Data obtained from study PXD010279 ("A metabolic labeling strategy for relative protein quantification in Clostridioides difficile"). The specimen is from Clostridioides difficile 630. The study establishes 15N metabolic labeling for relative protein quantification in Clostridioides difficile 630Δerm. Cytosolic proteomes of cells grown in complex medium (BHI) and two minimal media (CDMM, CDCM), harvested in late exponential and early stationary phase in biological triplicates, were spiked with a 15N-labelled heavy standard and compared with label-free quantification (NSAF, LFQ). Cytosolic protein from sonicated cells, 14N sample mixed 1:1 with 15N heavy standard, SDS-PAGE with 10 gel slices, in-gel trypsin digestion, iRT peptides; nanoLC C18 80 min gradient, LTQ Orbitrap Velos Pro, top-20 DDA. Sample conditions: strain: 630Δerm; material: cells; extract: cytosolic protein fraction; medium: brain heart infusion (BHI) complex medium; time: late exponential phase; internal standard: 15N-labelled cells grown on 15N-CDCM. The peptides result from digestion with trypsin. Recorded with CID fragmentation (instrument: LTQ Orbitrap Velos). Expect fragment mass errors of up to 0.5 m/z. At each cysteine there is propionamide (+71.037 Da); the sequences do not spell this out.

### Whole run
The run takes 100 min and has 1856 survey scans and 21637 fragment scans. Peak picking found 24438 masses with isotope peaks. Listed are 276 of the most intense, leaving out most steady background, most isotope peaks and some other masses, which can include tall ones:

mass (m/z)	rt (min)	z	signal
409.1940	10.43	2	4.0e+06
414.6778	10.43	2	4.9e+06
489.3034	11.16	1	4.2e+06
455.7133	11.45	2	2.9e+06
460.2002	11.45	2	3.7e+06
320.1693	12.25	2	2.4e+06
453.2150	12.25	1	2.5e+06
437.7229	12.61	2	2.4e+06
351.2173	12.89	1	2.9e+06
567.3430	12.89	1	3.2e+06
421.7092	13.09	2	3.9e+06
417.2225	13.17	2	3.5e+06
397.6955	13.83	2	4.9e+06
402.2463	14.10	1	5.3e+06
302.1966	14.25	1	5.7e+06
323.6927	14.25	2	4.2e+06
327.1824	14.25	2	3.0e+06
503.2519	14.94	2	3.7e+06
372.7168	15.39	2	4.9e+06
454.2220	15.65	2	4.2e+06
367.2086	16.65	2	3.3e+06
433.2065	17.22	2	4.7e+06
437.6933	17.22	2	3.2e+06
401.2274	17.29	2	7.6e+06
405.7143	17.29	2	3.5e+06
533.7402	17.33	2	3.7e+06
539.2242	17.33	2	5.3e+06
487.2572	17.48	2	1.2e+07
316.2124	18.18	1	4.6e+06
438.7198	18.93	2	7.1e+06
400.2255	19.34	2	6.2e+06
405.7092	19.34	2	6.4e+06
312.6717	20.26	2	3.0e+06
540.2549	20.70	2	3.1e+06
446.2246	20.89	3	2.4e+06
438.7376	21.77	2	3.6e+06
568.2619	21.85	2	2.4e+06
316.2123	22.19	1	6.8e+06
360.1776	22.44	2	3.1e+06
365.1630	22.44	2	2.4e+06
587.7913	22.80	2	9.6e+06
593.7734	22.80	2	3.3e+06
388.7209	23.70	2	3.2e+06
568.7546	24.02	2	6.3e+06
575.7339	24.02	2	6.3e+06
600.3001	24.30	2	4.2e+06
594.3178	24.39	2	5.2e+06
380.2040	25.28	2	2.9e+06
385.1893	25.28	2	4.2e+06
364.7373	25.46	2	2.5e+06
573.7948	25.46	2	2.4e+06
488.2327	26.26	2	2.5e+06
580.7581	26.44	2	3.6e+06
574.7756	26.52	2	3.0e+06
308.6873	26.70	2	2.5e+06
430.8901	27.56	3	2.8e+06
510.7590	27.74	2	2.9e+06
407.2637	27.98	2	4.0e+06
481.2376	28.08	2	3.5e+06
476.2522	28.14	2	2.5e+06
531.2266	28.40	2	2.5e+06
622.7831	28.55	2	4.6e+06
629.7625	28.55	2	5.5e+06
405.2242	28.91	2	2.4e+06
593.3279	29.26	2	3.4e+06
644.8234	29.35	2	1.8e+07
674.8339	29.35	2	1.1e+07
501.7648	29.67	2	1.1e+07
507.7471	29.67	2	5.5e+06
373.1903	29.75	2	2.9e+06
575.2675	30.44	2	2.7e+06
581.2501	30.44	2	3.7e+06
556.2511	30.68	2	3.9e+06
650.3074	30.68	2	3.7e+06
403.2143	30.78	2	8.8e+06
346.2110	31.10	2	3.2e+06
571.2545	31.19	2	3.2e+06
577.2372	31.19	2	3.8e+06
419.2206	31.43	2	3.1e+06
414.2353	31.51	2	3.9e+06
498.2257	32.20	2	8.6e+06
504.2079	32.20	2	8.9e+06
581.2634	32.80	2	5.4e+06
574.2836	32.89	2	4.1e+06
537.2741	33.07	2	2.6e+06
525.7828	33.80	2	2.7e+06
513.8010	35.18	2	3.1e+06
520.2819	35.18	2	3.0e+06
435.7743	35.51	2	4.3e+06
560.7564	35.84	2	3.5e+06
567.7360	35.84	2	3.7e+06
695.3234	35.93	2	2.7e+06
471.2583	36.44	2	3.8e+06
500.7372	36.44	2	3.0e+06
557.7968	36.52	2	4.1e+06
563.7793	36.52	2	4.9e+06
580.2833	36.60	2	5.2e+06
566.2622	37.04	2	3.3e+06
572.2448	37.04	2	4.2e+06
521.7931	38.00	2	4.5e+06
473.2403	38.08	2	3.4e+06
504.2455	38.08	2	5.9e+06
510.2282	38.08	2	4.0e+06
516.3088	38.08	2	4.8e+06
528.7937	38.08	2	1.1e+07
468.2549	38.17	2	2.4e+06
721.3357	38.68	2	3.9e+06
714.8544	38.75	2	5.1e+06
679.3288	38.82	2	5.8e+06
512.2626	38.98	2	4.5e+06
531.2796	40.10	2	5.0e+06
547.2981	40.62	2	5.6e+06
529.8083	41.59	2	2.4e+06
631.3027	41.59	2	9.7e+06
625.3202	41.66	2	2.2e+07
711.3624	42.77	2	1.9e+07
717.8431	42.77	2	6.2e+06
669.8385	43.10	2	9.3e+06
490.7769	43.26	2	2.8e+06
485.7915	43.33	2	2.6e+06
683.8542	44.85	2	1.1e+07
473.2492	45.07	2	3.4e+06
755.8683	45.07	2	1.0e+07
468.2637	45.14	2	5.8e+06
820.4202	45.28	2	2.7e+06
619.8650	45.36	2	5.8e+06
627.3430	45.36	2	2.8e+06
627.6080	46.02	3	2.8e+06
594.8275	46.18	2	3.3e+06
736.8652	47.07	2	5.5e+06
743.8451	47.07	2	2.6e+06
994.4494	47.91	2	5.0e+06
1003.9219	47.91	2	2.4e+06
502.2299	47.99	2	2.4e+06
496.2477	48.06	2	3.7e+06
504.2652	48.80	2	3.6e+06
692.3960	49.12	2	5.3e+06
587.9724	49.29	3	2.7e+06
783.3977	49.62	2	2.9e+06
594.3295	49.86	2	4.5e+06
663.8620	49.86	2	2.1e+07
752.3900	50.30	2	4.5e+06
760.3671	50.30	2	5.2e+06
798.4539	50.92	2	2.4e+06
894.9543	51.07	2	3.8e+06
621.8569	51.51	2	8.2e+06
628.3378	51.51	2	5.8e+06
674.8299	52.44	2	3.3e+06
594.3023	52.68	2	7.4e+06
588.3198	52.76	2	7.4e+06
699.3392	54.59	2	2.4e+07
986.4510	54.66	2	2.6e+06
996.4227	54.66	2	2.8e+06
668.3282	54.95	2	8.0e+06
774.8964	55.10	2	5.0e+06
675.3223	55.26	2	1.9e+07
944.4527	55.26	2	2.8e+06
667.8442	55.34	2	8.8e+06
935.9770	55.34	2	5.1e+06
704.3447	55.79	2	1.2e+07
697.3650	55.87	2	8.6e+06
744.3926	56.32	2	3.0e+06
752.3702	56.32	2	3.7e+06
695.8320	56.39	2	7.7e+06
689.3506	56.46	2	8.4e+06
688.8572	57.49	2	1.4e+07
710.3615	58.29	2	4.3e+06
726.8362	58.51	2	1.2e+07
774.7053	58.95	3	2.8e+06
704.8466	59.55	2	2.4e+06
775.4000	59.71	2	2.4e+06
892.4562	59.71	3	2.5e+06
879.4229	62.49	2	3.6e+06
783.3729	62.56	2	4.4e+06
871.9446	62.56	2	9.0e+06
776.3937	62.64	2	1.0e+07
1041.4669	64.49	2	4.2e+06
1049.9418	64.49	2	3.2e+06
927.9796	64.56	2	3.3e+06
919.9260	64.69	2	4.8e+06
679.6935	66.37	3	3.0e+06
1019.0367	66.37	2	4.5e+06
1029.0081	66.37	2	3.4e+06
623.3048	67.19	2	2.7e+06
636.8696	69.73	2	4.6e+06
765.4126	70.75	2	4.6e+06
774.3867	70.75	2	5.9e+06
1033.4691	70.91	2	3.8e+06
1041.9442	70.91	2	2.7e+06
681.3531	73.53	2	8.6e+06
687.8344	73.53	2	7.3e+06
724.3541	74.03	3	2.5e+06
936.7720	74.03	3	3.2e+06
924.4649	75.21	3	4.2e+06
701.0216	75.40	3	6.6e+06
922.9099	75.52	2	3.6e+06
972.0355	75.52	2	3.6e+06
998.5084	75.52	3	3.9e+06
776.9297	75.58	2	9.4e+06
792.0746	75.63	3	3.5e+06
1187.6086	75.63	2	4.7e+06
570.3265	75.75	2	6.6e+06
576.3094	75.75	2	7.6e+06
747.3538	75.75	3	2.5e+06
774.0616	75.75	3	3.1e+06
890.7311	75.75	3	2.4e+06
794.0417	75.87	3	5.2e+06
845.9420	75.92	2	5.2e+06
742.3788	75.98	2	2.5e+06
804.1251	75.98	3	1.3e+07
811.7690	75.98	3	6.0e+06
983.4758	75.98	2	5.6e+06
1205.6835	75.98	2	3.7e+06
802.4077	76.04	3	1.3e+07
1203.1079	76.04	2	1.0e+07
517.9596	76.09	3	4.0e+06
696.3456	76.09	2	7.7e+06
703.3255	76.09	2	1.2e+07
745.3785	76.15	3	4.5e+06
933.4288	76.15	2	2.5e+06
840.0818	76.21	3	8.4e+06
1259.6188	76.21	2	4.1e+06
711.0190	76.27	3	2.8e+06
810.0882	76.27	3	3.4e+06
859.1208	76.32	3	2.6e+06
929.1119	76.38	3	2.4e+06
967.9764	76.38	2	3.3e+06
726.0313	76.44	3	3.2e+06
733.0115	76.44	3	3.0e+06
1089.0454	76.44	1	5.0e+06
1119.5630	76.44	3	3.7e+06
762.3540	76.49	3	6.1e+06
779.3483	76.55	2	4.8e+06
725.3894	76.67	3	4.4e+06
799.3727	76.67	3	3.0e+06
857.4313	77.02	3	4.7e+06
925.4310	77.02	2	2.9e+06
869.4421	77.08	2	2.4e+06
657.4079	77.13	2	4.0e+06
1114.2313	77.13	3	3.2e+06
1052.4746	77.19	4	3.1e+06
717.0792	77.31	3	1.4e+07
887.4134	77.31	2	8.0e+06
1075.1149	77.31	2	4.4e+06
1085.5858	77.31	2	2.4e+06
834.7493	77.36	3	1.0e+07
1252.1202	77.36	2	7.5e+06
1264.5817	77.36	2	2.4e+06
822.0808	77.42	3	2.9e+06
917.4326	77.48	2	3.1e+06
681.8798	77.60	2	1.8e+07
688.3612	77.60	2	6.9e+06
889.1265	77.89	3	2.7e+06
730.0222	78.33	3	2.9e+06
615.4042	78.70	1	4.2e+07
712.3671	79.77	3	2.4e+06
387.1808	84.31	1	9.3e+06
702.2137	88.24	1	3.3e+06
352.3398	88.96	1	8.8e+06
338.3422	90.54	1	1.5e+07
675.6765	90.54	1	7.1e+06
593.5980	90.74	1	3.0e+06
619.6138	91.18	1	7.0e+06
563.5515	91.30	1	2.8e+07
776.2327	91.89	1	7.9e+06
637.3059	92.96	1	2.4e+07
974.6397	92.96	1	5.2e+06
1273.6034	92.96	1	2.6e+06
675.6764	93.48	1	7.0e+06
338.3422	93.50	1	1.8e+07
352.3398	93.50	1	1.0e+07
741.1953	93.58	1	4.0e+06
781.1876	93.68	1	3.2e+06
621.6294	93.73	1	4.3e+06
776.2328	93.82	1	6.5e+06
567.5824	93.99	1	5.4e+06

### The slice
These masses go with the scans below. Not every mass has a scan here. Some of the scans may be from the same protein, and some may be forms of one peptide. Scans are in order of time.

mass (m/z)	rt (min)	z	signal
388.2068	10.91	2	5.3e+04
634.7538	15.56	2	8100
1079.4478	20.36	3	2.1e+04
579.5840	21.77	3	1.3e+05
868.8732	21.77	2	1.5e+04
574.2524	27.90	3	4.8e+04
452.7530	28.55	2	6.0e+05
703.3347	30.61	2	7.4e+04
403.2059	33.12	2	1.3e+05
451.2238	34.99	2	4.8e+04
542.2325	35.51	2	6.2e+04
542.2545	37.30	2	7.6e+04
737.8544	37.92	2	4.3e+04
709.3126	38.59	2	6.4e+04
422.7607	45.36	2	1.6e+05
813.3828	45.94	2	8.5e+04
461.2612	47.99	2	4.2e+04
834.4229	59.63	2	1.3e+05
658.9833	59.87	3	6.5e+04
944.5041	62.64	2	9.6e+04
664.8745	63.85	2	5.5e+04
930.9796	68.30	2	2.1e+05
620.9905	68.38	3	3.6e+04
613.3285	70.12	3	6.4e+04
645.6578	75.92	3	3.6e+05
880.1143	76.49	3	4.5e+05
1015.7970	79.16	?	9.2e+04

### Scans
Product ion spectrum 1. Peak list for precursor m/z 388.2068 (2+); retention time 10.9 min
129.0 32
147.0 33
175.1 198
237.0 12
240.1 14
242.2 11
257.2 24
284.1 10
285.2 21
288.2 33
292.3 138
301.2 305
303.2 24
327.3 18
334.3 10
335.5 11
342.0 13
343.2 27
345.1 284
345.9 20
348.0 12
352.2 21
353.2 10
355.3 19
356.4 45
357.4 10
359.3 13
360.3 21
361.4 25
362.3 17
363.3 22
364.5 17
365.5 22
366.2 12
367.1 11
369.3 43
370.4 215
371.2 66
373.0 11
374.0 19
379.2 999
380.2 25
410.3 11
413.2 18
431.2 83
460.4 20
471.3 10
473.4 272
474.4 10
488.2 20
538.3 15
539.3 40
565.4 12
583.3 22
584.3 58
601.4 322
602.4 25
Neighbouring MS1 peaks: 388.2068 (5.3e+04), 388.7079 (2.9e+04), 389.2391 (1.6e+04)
Suggested sequence: SSQQGIR (99%)
Protein: Maltose phosphorylase/glycosyl hydrolase/vacuolar acid trehalase (mapA, Q185X8)
Annotation: {"a_2": 147.0, "y_1 or b_2": 175.1, "b_3-H2O": 285.2, "y_2": 288.2, "y_5(2+)": 301.2, "b_3": 303.2, "y_6(2+)": 345.1, "p-H2O(2+)": 379.2, "b_4": 431.2, "y_4": 473.4, "y_4+i": 474.4, "b_5": 488.2, "y_5": 601.4, "y_5+i": 602.4}

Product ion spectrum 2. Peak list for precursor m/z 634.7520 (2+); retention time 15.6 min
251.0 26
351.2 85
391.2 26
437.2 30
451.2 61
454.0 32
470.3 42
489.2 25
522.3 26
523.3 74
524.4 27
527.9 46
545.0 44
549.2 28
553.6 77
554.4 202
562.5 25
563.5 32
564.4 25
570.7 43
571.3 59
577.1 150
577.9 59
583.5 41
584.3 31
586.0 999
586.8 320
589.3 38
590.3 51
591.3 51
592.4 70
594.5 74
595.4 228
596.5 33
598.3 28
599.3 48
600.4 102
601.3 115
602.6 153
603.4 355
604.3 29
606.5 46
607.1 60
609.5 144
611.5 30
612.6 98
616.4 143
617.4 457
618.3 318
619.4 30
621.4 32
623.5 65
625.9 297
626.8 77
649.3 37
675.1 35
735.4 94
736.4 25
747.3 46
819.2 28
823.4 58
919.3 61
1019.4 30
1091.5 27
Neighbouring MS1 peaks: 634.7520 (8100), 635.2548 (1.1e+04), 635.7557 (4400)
Suggested sequence: not identified

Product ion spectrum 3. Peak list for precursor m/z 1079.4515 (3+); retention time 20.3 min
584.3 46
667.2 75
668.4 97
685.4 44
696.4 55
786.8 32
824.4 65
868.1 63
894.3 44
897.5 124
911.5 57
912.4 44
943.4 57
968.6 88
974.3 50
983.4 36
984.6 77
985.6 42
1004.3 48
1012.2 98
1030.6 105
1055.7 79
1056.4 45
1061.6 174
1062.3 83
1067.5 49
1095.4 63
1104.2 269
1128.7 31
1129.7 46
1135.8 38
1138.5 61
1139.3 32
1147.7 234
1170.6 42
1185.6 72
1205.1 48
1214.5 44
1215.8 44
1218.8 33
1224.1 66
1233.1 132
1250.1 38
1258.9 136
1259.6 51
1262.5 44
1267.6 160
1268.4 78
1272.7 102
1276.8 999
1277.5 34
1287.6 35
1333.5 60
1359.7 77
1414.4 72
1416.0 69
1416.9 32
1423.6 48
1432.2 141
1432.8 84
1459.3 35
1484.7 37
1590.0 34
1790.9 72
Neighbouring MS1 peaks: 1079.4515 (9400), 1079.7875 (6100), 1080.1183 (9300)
Suggested sequence: GDNSPTISGNSPSSNSSGGSSSSGGSSGGSSGGSSSSK (99%)
Protein: Hemagglutinin/adhesin cwpV (cwpV, Q188W0)
Annotation: {"b_7-NH3": 668.4, "b_7": 685.4, "y_8": 696.4, "y_22(2+)": 868.1, "y_11": 897.5, "y_23(2+)": 911.5, "b_10": 943.4, "y_24(2+)": 968.6, "y_12": 984.6, "y_12+i": 985.6, "y_25(2+)": 1012.2, "b_11": 1030.6, "y_26(2+)": 1055.7, "y_27(2+)": 1104.2, "y_14": 1128.7, "y_28(2+)": 1147.7, "b_27(2+)": 1170.6, "y_15": 1185.6, "b_13": 1214.5, "b_29-H2O(2+)": 1218.8, "y_30(2+)": 1233.1, "y_31-H2O(2+)": 1267.6, "y_16": 1272.7, "y_31(2+)": 1276.8, "y_17": 1359.7, "y_34(2+)": 1432.2, "b_16-H2O": 1484.7, "b_20": 1790.9}

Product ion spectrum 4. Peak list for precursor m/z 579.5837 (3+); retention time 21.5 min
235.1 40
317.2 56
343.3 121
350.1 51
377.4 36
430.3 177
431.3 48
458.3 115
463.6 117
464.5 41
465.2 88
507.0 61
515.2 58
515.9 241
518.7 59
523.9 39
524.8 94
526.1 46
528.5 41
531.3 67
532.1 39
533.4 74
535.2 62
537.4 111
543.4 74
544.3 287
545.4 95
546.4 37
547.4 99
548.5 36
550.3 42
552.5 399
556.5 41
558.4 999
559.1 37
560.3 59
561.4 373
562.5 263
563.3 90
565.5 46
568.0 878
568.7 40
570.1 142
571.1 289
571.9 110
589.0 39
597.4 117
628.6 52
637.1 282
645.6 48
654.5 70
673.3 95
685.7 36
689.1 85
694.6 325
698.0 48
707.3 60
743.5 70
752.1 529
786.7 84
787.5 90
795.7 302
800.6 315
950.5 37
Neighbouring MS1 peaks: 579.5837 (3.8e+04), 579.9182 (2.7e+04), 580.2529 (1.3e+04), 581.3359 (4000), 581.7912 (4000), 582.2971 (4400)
Suggested sequence: M(+15.99)SDDIEDKNENSPAR (99%)
Protein: Selenocysteine-specific elongation factor (selB, Q182I0)
Annotation: {"b_2": 235.1, "y_3": 343.3, "b_3": 350.1, "y_4": 430.3, "y_4+i": 431.3, "y_8(2+)": 458.3, "y_12(3+)": 463.6, "b_4": 465.2, "y_9(2+)": 515.9, "y_5": 544.3, "y_5+i": 545.4, "b_5-H2O": 560.3, "b_10(2+)": 597.4, "y_11(2+)": 637.1, "b_11(2+)": 654.5, "y_6": 673.3, "y_12(2+)": 694.6, "b_12(2+)": 698.0, "b_6": 707.3, "y_13(2+)": 752.1, "y_7": 787.5, "y_14(2+)": 795.7, "b_8": 950.5}

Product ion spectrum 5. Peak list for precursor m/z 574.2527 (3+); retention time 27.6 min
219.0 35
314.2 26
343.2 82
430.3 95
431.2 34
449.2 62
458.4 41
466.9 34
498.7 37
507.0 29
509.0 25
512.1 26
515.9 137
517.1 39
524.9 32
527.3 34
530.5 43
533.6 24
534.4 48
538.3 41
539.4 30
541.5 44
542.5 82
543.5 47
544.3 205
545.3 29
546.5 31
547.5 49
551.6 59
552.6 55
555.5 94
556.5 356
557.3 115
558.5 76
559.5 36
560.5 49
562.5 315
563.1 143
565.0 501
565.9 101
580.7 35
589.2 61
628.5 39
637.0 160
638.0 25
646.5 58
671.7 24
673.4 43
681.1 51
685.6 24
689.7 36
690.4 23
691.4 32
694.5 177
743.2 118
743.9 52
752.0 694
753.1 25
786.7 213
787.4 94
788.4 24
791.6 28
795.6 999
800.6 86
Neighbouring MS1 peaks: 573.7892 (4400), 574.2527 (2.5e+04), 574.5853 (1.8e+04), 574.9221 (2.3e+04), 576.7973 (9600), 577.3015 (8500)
Relative to scan 4, this peptide measures about 15.99 Da lighter. Recurring here: scan 4's y_4, y_5, y_6, y_7, y_11(2+), y_12(2+), y_13(2+) and y_14(2+). Moved by the same mass: scan 4's b_6 to 691.4.
Suggested sequence: MSDDIEDKNENSPAR (99%)
Protein: Selenocysteine-specific elongation factor (selB, Q182I0)
Annotation: {"y_3": 343.2, "y_4": 430.3, "y_9(2+) or b_9-H2O(2+)": 515.9, "y_5": 544.3, "y_5+i": 545.3, "y_11(2+)": 637.0, "y_6": 673.4, "b_6": 691.4, "y_12(2+)": 694.5, "y_13(2+)": 752.0, "y_7": 787.4, "y_7+i": 788.4, "y_14(2+)": 795.6}

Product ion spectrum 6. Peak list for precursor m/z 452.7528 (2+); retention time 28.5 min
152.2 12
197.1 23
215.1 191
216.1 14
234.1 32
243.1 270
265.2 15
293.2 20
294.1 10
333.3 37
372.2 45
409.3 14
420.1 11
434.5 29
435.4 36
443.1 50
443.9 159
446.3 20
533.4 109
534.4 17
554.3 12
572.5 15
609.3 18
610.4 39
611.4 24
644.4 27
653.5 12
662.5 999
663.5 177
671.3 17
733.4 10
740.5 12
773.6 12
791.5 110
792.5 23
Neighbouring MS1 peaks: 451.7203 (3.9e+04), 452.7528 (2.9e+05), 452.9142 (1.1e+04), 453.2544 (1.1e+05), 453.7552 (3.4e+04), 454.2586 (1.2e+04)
Suggested sequence: LEESIVSK (99%)
Protein: Selenocysteine-specific elongation factor (selB, Q182I0)
Annotation: {"a_2": 215.1, "y_2": 234.1, "b_2": 243.1, "y_3": 333.3, "b_3": 372.2, "p-H2O(2+)": 443.9, "y_5": 533.4, "y_5+i": 534.4, "y_6-H2O": 644.4, "y_6": 662.5, "y_6+i": 663.5, "y_7": 791.5, "y_7+i": 792.5}

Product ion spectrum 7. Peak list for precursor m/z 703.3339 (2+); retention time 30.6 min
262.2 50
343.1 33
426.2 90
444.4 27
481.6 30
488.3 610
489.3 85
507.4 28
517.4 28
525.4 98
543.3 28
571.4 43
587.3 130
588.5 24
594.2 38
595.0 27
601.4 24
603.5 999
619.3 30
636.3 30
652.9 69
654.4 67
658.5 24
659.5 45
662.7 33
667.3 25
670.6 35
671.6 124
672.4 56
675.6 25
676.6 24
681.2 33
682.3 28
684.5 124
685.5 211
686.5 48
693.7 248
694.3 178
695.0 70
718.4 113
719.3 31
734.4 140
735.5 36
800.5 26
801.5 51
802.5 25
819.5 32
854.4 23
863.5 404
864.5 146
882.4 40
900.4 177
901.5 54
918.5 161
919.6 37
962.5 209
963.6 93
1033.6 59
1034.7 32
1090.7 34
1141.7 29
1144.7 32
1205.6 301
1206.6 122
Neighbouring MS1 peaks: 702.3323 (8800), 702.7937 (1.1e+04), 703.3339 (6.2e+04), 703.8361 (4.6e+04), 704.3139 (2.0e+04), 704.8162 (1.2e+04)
Suggested sequence: TVN(+0.98)GAVEM(+15.99)VPESR (98%)
Protein: DNA-directed RNA polymerase subunit beta (rpoB, Q18CF1)
Annotation: {"y_2": 262.2, "b_5-H2O": 426.2, "b_5": 444.4, "y_4": 488.3, "y_4+i": 489.3, "y_9(2+)": 517.4, "b_6-H2O": 525.4, "b_6": 543.3, "y_5": 587.3, "y_5+i": 588.5, "y_11(2+)": 603.5, "y_12(2+)": 652.9, "b_7-H2O": 654.4, "b_7": 672.4, "p-H2O(2+)": 694.3, "y_6": 734.4, "y_6+i": 735.5, "b_8-H2O": 801.5, "b_8": 819.5, "y_7": 863.5, "y_7+i": 864.5, "b_9-H2O": 900.4, "b_9": 918.5, "b_9+i": 919.6, "y_8": 962.5, "y_8+i": 963.6, "y_9": 1033.6, "y_9+i": 1034.7, "y_10": 1090.7, "b_11": 1144.7, "y_11": 1205.6, "y_11+i": 1206.6}

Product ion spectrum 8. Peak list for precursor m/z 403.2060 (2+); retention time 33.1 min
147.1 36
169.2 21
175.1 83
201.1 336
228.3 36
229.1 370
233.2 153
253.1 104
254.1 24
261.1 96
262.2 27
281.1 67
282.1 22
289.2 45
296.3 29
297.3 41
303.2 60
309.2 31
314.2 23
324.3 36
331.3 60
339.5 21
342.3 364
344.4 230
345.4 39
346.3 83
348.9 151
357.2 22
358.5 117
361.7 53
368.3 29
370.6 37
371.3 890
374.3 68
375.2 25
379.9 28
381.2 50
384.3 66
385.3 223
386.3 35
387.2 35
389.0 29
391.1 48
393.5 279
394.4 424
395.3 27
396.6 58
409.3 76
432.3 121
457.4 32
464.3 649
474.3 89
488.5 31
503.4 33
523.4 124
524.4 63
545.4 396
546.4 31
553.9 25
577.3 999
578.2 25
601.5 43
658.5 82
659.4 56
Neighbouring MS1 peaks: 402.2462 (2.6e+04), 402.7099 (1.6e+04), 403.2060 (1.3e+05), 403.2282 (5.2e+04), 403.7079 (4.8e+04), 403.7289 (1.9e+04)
Suggested sequence: DLIDSSR (99%)
Protein: Selenocysteine-specific elongation factor (selB, Q182I0)
Annotation: {"y_1": 175.1, "a_2": 201.1, "b_2": 229.1, "y_2": 262.2, "a_3": 314.2, "b_3-H2O": 324.3, "b_3": 342.3, "p-H2O(2+)": 394.4, "b_4": 457.4, "y_4": 464.3, "y_5": 577.3, "y_5+i": 578.2}

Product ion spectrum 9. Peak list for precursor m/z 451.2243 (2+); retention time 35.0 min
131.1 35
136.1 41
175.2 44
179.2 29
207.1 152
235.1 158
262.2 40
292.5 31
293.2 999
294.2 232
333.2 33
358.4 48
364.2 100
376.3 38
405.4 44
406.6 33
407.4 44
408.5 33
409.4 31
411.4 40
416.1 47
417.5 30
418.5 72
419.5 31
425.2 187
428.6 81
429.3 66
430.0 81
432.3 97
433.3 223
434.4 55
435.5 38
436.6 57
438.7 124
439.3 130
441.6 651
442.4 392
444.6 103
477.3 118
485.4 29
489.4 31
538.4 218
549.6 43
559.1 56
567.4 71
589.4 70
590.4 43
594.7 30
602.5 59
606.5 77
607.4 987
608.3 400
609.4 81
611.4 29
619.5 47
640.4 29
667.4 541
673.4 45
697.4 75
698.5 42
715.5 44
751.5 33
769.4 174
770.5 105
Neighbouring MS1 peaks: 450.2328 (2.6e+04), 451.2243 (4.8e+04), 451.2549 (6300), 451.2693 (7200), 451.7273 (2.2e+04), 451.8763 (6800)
Suggested sequence: AYELYSR (99%)
Protein: Maltose phosphorylase/glycosyl hydrolase/vacuolar acid trehalase (mapA, Q185X8)
Annotation: {"Imm-Y": 136.1, "y_1": 175.2, "a_2": 207.1, "b_2": 235.1, "y_2": 262.2, "b_3": 364.2, "y_3": 425.2, "b_4": 477.3, "y_4": 538.4, "b_5": 640.4, "y_5": 667.4}

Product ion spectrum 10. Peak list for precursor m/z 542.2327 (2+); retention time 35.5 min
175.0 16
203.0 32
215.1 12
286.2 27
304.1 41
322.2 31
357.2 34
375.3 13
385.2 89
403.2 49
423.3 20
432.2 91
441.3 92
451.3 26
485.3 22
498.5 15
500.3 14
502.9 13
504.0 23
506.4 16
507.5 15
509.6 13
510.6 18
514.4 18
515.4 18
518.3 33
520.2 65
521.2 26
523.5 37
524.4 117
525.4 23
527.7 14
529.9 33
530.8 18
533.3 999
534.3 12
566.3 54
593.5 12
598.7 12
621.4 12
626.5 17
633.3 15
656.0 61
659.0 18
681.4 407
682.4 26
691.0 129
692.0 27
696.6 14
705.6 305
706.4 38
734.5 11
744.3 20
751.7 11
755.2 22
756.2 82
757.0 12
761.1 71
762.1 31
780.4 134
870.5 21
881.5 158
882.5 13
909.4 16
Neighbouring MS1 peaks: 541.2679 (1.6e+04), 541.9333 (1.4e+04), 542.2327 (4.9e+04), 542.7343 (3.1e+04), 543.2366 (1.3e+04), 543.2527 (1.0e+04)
Suggested sequence: SDTVDDEFR (99%)
Protein: Selenocysteine-specific elongation factor (selB, Q182I0)
Annotation: {"b_2": 203.0, "b_3-H2O": 286.2, "b_3": 304.1, "y_2": 322.2, "b_4-H2O": 385.2, "b_4": 403.2, "y_7-H2O(2+)": 432.2, "y_7(2+)": 441.3, "y_3": 451.3, "b_5": 518.3, "p-H2O(2+)": 533.3, "y_4": 566.3, "y_5": 681.4, "y_5+i": 682.4, "y_6": 780.4, "y_7": 881.5, "y_7+i": 882.5}

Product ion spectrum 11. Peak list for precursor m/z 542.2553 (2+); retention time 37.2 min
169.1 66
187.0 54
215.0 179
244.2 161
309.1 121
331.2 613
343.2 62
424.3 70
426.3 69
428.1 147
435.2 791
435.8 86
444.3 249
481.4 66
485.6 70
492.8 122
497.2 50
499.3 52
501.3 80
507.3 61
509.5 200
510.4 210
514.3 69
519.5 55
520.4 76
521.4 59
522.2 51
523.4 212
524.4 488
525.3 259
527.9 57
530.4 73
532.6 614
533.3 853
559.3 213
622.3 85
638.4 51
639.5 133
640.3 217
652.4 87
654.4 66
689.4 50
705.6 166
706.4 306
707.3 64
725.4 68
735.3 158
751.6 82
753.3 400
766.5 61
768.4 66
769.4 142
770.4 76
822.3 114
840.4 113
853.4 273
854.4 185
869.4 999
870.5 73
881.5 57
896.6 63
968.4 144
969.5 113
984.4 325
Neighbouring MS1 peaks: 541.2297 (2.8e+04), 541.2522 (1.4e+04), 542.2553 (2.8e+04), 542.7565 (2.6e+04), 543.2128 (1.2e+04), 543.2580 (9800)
Suggested sequence: VDYM(+15.99)DISPK (99%)
Protein: DNA-directed RNA polymerase subunit beta (rpoB, Q18CF1)
Annotation: {"a_2": 187.0, "b_2": 215.0, "y_2": 244.2, "y_3": 331.2, "y_4-H2O": 426.3, "y_7(2+)": 435.2, "y_4": 444.3, "y_8(2+)": 492.8, "a_4": 497.2, "b_4-H2O": 507.3, "p-H2O(2+)": 533.3, "y_5": 559.3, "b_5-H2O": 622.3, "b_5": 640.3, "y_6-NH3": 689.4, "y_6": 706.4, "y_6+i": 707.3, "a_6": 725.4, "b_6-H2O": 735.3, "b_6": 753.3, "b_7-H2O": 822.3, "b_7": 840.4, "y_7": 869.4, "y_7+i": 870.5, "y_8": 984.4}

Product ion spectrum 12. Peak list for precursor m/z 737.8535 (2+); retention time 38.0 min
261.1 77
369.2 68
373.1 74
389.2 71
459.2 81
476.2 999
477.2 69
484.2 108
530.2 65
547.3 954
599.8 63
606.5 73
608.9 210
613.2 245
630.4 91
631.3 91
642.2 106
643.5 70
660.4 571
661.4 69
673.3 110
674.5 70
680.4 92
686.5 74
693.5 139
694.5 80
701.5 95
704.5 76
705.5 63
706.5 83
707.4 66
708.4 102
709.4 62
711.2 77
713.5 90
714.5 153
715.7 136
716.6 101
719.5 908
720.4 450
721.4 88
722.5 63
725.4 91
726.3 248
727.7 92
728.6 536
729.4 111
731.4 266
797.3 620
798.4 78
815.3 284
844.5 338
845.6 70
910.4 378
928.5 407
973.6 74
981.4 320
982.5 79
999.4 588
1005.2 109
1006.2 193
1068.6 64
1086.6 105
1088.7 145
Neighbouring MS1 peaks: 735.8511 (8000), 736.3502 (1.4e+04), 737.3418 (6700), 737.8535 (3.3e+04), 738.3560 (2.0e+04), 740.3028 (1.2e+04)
Suggested sequence: EEQDELALASQNK (99%)
Protein: Acetyl-CoA acetyltransferase (thlA, Q18AR0)
Annotation: {"y_2": 261.1, "b_3-H2O": 369.2, "y_3": 389.2, "y_4-NH3": 459.2, "y_4": 476.2, "y_4+i": 477.2, "b_4-H2O": 484.2, "y_5-NH3": 530.2, "y_5": 547.3, "y_11-H2O(2+)": 599.8, "y_11(2+)": 608.9, "b_5-H2O": 613.2, "b_5": 631.3, "y_6-NH3": 643.5, "y_6": 660.4, "y_6+i": 661.4, "y_12(2+)": 673.3, "b_6-H2O": 726.3, "p-H2O(2+)": 728.6, "y_7": 731.4, "b_7-H2O": 797.3, "b_7": 815.3, "y_8": 844.5, "y_8+i": 845.6, "b_8-H2O": 910.4, "b_8": 928.5, "y_9": 973.6, "b_9-H2O": 981.4, "b_9": 999.4, "b_10-H2O": 1068.6, "b_10": 1086.6, "y_10": 1088.7}

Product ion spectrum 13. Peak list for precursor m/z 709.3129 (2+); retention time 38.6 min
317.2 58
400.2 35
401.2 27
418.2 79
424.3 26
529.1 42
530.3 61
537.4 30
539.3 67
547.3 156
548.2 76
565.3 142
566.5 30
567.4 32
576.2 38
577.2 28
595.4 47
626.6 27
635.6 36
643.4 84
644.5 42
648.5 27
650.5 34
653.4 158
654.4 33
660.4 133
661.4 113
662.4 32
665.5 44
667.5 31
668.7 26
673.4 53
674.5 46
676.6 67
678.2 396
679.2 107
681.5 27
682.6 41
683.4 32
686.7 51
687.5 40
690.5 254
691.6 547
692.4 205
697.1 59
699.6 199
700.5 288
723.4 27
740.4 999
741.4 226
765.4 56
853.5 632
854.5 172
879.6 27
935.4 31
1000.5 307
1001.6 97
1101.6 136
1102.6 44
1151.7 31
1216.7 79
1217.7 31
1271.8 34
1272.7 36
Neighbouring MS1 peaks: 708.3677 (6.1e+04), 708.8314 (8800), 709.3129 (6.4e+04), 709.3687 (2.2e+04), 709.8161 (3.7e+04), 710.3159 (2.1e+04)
Suggested sequence: SNDTFISNDNYK (99%)
Protein: Alpha-mannosidase (CD630_30120, Q184K1)
Annotation: {"b_3": 317.2, "b_4-H2O": 400.2, "b_4": 418.2, "y_3": 424.3, "y_4": 539.3, "b_5-H2O": 547.3, "b_5": 565.3, "y_5": 653.4, "y_5+i": 654.4, "b_6-H2O": 660.4, "b_6": 678.2, "b_6+i": 679.2, "p-H2O(2+)": 700.5, "y_6-NH3": 723.4, "y_6": 740.4, "y_6+i": 741.4, "b_7": 765.4, "y_7": 853.5, "y_7+i": 854.5, "b_8": 879.6, "y_8": 1000.5, "y_8+i": 1001.6, "y_9": 1101.6, "y_9+i": 1102.6, "y_10": 1216.7, "y_10+i": 1217.7}

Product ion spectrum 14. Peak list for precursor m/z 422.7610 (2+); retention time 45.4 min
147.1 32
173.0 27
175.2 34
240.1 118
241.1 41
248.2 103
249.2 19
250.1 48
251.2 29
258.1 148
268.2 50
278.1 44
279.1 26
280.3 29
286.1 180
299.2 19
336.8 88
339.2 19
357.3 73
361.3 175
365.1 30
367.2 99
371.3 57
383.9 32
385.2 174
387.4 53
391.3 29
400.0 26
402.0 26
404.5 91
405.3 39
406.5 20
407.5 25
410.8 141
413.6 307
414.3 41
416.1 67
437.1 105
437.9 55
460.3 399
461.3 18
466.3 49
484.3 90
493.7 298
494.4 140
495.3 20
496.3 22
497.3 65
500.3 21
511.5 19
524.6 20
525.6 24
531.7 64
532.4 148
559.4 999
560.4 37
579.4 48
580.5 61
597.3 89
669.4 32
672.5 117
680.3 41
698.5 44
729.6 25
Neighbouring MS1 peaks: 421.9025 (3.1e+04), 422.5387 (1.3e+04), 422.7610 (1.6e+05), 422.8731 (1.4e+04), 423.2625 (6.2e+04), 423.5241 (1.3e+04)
Suggested sequence: N(+0.98)GIVVLTK (99%)
Protein: Selenocysteine-specific elongation factor (selB, Q182I0)
Annotation: {"y_1": 147.1, "b_2": 173.0, "y_2": 248.2, "a_3": 258.1, "b_3-H2O": 268.2, "y_5(2+)": 280.3, "b_3": 286.1, "y_6(2+)": 336.8, "y_3": 361.3, "b_4-H2O": 367.2, "b_4": 385.2, "p-H2O(2+)": 413.6, "y_4": 460.3, "y_4+i": 461.3, "b_5-H2O": 466.3, "b_5": 484.3, "y_5": 559.4, "y_5+i": 560.4, "b_6-H2O": 579.4, "b_6": 597.3, "y_6": 672.5, "b_7": 698.5, "y_7": 729.6}

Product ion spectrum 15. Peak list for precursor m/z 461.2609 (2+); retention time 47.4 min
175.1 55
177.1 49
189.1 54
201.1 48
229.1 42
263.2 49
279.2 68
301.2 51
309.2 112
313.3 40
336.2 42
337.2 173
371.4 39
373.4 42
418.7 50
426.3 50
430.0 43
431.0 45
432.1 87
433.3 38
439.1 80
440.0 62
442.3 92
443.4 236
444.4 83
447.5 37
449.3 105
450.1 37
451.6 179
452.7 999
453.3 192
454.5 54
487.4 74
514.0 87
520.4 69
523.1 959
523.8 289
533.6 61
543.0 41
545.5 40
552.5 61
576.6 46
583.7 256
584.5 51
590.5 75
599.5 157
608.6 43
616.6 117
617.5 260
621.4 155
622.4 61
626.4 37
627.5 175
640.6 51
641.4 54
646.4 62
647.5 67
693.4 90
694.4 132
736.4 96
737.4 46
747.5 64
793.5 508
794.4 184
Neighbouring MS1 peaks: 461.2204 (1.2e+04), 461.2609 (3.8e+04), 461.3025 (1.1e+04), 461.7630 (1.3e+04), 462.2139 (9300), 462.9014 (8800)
Suggested sequence: KGDTFVVR (90%)
Protein: Selenocysteine-specific elongation factor (selB, Q182I0)
Annotation: {"y_1": 175.1, "b_3": 301.2, "y_3": 373.4, "p-H2O(2+)": 452.7, "y_4": 520.4, "y_5": 621.4, "y_5+i": 622.4, "y_6": 736.4, "y_6+i": 737.4, "b_7": 747.5, "y_7": 793.5, "y_7+i": 794.4}

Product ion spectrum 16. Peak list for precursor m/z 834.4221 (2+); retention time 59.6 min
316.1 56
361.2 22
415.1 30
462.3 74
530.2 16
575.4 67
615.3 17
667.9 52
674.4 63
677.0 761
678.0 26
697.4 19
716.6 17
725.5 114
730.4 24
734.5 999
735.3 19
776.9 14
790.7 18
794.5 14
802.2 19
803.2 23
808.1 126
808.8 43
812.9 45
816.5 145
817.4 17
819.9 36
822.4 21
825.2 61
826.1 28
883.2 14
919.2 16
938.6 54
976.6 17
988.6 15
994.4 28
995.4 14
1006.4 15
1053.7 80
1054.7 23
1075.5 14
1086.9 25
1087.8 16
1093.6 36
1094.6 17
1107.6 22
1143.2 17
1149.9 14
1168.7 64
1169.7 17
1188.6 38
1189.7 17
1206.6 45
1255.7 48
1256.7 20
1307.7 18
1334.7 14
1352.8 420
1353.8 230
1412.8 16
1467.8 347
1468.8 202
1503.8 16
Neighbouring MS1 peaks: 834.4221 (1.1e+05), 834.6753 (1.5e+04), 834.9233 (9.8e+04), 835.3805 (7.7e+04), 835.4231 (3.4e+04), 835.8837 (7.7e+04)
Suggested sequence: TVDPSDDTYVLTLTK (99%)
Protein: Hemagglutinin/adhesin cwpV (cwpV, Q188W0)
Annotation: {"b_3": 316.1, "y_3": 361.2, "y_4": 462.3, "y_5": 575.4, "y_12-H2O(2+)": 667.9, "y_6": 674.4, "y_12(2+)": 677.0, "y_13-H2O(2+)": 725.5, "b_7": 730.4, "y_13(2+)": 734.5, "y_8": 938.6, "b_9": 994.4, "b_9+i": 995.4, "y_9": 1053.7, "y_9+i": 1054.7, "b_10-H2O": 1075.5, "b_10": 1093.6, "b_10+i": 1094.6, "y_10": 1168.7, "y_10+i": 1169.7, "b_11-H2O": 1188.6, "b_11-H2O+i": 1189.7, "b_11": 1206.6, "y_11": 1255.7, "y_11+i": 1256.7, "y_12": 1352.8, "y_12+i": 1353.8, "y_13": 1467.8, "y_13+i": 1468.8, "b_14-H2O": 1503.8}

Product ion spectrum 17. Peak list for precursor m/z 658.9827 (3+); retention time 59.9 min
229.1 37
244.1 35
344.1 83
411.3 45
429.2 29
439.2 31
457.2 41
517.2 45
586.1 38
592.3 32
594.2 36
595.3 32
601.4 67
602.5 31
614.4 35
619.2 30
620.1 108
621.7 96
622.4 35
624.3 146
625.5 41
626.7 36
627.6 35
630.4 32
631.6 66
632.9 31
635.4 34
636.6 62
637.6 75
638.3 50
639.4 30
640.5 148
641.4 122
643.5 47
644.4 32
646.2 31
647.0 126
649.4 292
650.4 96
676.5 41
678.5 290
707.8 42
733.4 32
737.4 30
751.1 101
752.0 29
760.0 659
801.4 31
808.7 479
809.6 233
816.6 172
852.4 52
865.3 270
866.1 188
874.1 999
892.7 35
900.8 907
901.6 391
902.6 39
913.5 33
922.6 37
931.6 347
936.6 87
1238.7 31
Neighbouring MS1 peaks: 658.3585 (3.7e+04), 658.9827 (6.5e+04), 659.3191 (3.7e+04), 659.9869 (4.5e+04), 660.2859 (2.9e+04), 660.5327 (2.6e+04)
Suggested sequence: LDDLYIM(+15.99)DKDIYENAK (99%)
Protein: Selenocysteine-specific elongation factor (selB, Q182I0)
Annotation: {"b_2": 229.1, "b_3": 344.1, "b_4-H2O": 439.2, "b_4": 457.2, "b_5 or b_10(2+)": 620.1, "y_10(2+) or y_15(3+)": 621.7, "y_5": 624.3, "y_5+i": 625.5, "b_11(2+)": 676.5, "y_11(2+)": 678.5, "b_6": 733.4, "y_6": 737.4, "y_12-H2O(2+)": 751.1, "y_12(2+)": 760.0, "y_13(2+)": 816.6, "y_7": 852.4, "y_14-H2O(2+) or y_14-NH3(2+)": 865.3, "y_14(2+)": 874.1, "y_15(2+)": 931.6, "b_10": 1238.7}

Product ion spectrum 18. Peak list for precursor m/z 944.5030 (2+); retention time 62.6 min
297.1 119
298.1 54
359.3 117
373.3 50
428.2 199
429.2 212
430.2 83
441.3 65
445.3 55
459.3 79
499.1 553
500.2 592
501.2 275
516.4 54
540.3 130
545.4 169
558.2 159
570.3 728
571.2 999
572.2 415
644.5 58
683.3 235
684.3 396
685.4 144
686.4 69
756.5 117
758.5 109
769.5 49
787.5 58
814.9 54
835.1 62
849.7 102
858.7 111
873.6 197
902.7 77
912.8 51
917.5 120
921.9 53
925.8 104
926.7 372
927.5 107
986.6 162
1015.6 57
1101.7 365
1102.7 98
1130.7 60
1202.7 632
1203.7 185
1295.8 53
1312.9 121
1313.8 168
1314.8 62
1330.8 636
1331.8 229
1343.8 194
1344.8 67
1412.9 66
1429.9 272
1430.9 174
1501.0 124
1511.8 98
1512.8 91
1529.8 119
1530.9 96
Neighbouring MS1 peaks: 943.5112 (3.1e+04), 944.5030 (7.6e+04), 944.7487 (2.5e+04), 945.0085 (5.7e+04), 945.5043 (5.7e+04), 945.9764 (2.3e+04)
Suggested sequence: TASQAVQTDLDNVSVLVK (99%)
Protein: Hemagglutinin/adhesin cwpV (cwpV, Q188W0)
Annotation: {"y_3": 359.3, "b_5-H2O": 441.3, "b_5": 459.3, "b_6-H2O": 540.3, "y_5": 545.4, "b_6": 558.2, "y_6": 644.5, "b_7": 686.4, "y_7": 758.5, "b_8-H2O": 769.5, "b_8": 787.5, "y_15(2+)": 814.9, "y_16-H2O(2+)": 849.7, "y_16(2+)": 858.7, "y_8": 873.6, "b_9": 902.7, "y_9": 986.6, "b_10": 1015.6, "y_10": 1101.7, "y_10+i": 1102.7, "b_11": 1130.7, "y_11": 1202.7, "y_11+i": 1203.7, "y_12-H2O": 1312.9, "y_12-NH3": 1313.8, "y_12-NH3+i": 1314.8, "y_12": 1330.8, "y_12+i": 1331.8, "b_13": 1343.8, "b_13+i": 1344.8, "y_13": 1429.9, "y_13+i": 1430.9, "y_14": 1501.0, "b_15-H2O": 1511.8, "b_15": 1529.8, "b_15+i": 1530.9}

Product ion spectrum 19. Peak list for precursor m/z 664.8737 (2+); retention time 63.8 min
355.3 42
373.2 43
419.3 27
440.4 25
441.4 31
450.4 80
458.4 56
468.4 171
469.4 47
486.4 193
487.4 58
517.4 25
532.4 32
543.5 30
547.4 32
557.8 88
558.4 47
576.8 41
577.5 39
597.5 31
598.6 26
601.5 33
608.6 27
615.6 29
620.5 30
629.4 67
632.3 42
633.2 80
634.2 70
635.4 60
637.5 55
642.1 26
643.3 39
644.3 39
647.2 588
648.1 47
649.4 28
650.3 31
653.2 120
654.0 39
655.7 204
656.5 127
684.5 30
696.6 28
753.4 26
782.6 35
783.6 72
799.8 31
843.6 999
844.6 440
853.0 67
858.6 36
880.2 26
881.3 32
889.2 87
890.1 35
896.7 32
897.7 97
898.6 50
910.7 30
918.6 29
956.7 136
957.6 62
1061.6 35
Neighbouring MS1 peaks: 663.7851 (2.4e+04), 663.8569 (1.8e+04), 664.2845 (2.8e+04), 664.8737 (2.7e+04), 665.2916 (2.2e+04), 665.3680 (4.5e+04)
Suggested sequence: GTTLLPLTLEDR (90%)
Protein: Alpha-mannosidase (CD630_30120, Q184K1)
Annotation: {"b_4-H2O": 355.3, "b_4": 373.2, "y_3": 419.3, "a_5": 458.4, "b_5-H2O": 468.4, "b_5-H2O+i": 469.4, "b_5": 486.4, "b_5+i": 487.4, "y_4": 532.4, "p-H2O(2+)": 655.7, "b_7": 696.6, "y_7": 843.6, "y_7+i": 844.6, "b_9": 910.7, "y_8": 956.7, "y_8+i": 957.6}

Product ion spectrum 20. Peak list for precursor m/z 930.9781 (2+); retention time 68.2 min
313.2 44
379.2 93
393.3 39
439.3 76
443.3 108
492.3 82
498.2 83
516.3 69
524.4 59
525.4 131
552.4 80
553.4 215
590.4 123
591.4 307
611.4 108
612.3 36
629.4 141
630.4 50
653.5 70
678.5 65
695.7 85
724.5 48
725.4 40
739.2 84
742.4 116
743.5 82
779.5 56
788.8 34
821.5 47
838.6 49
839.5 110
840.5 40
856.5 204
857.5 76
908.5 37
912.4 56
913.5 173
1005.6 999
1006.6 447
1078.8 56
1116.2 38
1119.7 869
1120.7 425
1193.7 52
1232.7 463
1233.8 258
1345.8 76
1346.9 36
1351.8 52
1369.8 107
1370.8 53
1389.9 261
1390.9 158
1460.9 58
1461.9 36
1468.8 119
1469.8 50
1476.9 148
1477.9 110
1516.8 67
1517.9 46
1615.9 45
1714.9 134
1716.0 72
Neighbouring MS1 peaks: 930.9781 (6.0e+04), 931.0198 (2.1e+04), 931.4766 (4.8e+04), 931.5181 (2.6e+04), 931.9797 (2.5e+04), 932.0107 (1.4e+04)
Suggested sequence: ISAEDIINPETGEVFVK (90%)
Protein: DNA-directed RNA polymerase subunit beta (rpoB, Q18CF1)
Annotation: {"y_3": 393.3, "y_4": 492.3, "b_5-H2O": 498.2, "b_5": 516.3, "b_6-H2O": 611.4, "b_6": 629.4, "b_6+i": 630.4, "y_6": 678.5, "b_7-H2O": 724.5, "b_7": 742.4, "y_7": 779.5, "b_8-H2O": 838.6, "b_8-NH3": 839.5, "b_8-NH3+i": 840.5, "b_8": 856.5, "b_8+i": 857.5, "y_8": 908.5, "y_9": 1005.6, "y_9+i": 1006.6, "y_10": 1119.7, "y_10+i": 1120.7, "y_11": 1232.7, "y_11+i": 1233.8, "y_12": 1345.8, "y_12+i": 1346.9, "b_13-H2O": 1351.8, "b_13": 1369.8, "b_13+i": 1370.8, "y_13": 1460.9, "y_13+i": 1461.9, "b_14": 1468.8, "b_14+i": 1469.8, "b_15": 1615.9, "b_16": 1714.9, "b_16+i": 1716.0}

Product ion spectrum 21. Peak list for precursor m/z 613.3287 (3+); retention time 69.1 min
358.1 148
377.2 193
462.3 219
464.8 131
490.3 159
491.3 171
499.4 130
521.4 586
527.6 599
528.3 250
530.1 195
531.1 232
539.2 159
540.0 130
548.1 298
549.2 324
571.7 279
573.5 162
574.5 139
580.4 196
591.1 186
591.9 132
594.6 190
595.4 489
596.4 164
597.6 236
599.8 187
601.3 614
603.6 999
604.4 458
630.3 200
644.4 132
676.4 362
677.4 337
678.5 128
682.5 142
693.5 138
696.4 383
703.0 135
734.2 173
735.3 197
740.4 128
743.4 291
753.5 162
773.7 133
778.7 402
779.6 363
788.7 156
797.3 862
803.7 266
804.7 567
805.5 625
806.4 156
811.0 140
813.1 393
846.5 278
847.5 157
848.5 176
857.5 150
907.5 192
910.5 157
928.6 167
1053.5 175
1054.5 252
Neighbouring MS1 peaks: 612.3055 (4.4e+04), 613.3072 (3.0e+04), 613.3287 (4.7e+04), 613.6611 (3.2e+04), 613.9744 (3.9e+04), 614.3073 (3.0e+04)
Suggested sequence: KYVAPAIGQLTFDATDK (99%)
Protein: Hemagglutinin/adhesin cwpV (cwpV, Q188W0)
Annotation: {"b_4": 462.3, "b_9(2+)": 464.8, "b_10(2+)": 521.4, "y_5": 549.2, "b_11(2+)": 571.7, "b_6": 630.3, "y_6": 696.4, "b_13(2+)": 703.0, "b_7": 743.4, "y_7": 797.3, "b_16(2+) or y_16-H2O(2+)": 846.5, "y_8": 910.5, "b_9": 928.6}

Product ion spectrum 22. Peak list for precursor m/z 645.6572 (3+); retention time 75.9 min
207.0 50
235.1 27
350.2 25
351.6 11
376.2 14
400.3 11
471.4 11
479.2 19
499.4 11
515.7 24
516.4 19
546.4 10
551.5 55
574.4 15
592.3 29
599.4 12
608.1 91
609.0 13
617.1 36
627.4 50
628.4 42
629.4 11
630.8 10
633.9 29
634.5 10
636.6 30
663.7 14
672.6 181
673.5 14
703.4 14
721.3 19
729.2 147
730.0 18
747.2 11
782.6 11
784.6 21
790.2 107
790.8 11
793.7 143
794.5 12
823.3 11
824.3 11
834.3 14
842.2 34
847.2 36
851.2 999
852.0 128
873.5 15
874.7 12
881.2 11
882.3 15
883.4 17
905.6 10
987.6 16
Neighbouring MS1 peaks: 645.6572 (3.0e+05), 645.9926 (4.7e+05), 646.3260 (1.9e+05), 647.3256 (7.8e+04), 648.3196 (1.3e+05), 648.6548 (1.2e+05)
Suggested sequence: SFDELEIANLTHNYLR (99%)
Protein: Alpha-mannosidase (CD630_30120, Q184K1)
Annotation: {"b_2": 235.1, "b_3": 350.2, "y_8(2+)": 515.7, "y_9(2+)": 551.5, "b_5": 592.3, "y_10(2+)": 608.1, "y_11(2+)": 672.6, "y_12(2+)": 729.2, "y_13-H2O(2+)": 784.6, "y_13(2+)": 793.7, "y_14(2+)": 851.2}

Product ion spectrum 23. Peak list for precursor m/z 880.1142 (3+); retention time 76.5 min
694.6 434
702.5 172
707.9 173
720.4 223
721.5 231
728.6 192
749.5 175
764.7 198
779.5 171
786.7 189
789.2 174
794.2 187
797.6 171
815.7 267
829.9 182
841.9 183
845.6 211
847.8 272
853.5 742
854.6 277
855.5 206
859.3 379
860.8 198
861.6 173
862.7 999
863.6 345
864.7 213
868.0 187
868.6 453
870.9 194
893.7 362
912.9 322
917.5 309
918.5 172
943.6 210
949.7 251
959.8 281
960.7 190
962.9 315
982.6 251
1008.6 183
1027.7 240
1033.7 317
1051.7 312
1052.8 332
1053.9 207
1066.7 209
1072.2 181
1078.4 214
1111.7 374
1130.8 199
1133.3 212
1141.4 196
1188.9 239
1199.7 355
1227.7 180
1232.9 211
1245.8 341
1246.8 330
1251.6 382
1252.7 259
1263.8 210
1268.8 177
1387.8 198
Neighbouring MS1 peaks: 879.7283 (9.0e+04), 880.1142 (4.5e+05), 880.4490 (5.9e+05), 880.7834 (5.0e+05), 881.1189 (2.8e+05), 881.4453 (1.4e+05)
Suggested sequence: ENVLEETPAGNIFIEEPGYYILK (90%)
Protein: Alpha-mannosidase (CD630_30120, Q184K1)
Annotation: {"b_13(2+)": 707.9, "b_14(2+)": 764.7, "y_7": 853.5, "y_7+i": 854.6, "b_16(2+)": 893.7, "y_16(2+)": 912.9, "y_17(2+)": 962.9, "y_8": 982.6, "y_18(2+)": 1027.7, "y_9": 1111.7}

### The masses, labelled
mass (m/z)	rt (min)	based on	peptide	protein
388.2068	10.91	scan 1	SSQQGIR	mapA
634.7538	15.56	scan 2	unassigned	-
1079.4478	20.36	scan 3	GDNSPTISGNSPSSNSSGGSSSSGGSSGGSSGGSSSSK	cwpV
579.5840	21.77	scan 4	M(+15.99)SDDIEDKNENSPAR	selB
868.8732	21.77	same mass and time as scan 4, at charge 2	M(+15.99)SDDIEDKNENSPAR	selB
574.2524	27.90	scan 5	MSDDIEDKNENSPAR	selB
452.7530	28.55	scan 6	LEESIVSK	selB
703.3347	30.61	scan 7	TVN(+0.98)GAVEM(+15.99)VPESR	rpoB
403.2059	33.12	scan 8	DLIDSSR	selB
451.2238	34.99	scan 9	AYELYSR	mapA
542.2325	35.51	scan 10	SDTVDDEFR	selB
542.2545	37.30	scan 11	VDYM(+15.99)DISPK	rpoB
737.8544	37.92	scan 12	EEQDELALASQNK	thlA
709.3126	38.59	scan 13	SNDTFISNDNYK	Alpha-mannosidase (Q184K1)
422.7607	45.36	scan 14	N(+0.98)GIVVLTK	selB
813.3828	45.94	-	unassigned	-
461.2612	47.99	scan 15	KGDTFVVR	selB
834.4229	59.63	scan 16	TVDPSDDTYVLTLTK	cwpV
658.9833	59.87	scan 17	LDDLYIM(+15.99)DKDIYENAK	selB
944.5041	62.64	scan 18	TASQAVQTDLDNVSVLVK	cwpV
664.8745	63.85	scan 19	GTTLLPLTLEDR	Alpha-mannosidase (Q184K1)
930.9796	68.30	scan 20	ISAEDIINPETGEVFVK	rpoB
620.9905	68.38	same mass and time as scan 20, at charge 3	ISAEDIINPETGEVFVK	rpoB
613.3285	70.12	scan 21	KYVAPAIGQLTFDATDK	cwpV
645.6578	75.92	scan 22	SFDELEIANLTHNYLR	Alpha-mannosidase (Q184K1)
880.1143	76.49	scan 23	ENVLEETPAGNIFIEEPGYYILK	Alpha-mannosidase (Q184K1)
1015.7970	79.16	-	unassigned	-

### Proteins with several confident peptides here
- Scans 1 and 9: 2 peptides of Maltose phosphorylase/glycosyl hydrolase/vacuolar acid trehalase (mapA, Q185X8). These scans cover residues 317-323 and 650-656 of its 761 residues.
- Scans 3, 16, 18 and 21: 4 peptides of Hemagglutinin/adhesin cwpV (cwpV, Q188W0). These scans cover residues 484-521, 636-652, 662-676 and 717-734 of its 1622 residues.
- Scans 4, 5, 6, 8, 10, 14, 15 and 17: 7 peptides of Selenocysteine-specific elongation factor (selB, Q182I0). These scans cover residues 109-125, 167-181, 325-340, 560-575 and 595-601 of its 627 residues.
- Scans 7, 11 and 20: 3 peptides of DNA-directed RNA polymerase subunit beta (rpoB, Q18CF1). These scans cover residues 288-304 and 616-637 of its 1238 residues.
- Scans 13, 19, 22 and 23: 4 peptides of Alpha-mannosidase (CD630_30120, Q184K1). These scans cover residues 426-448, 478-489, 556-567 and 740-755 of its 866 residues.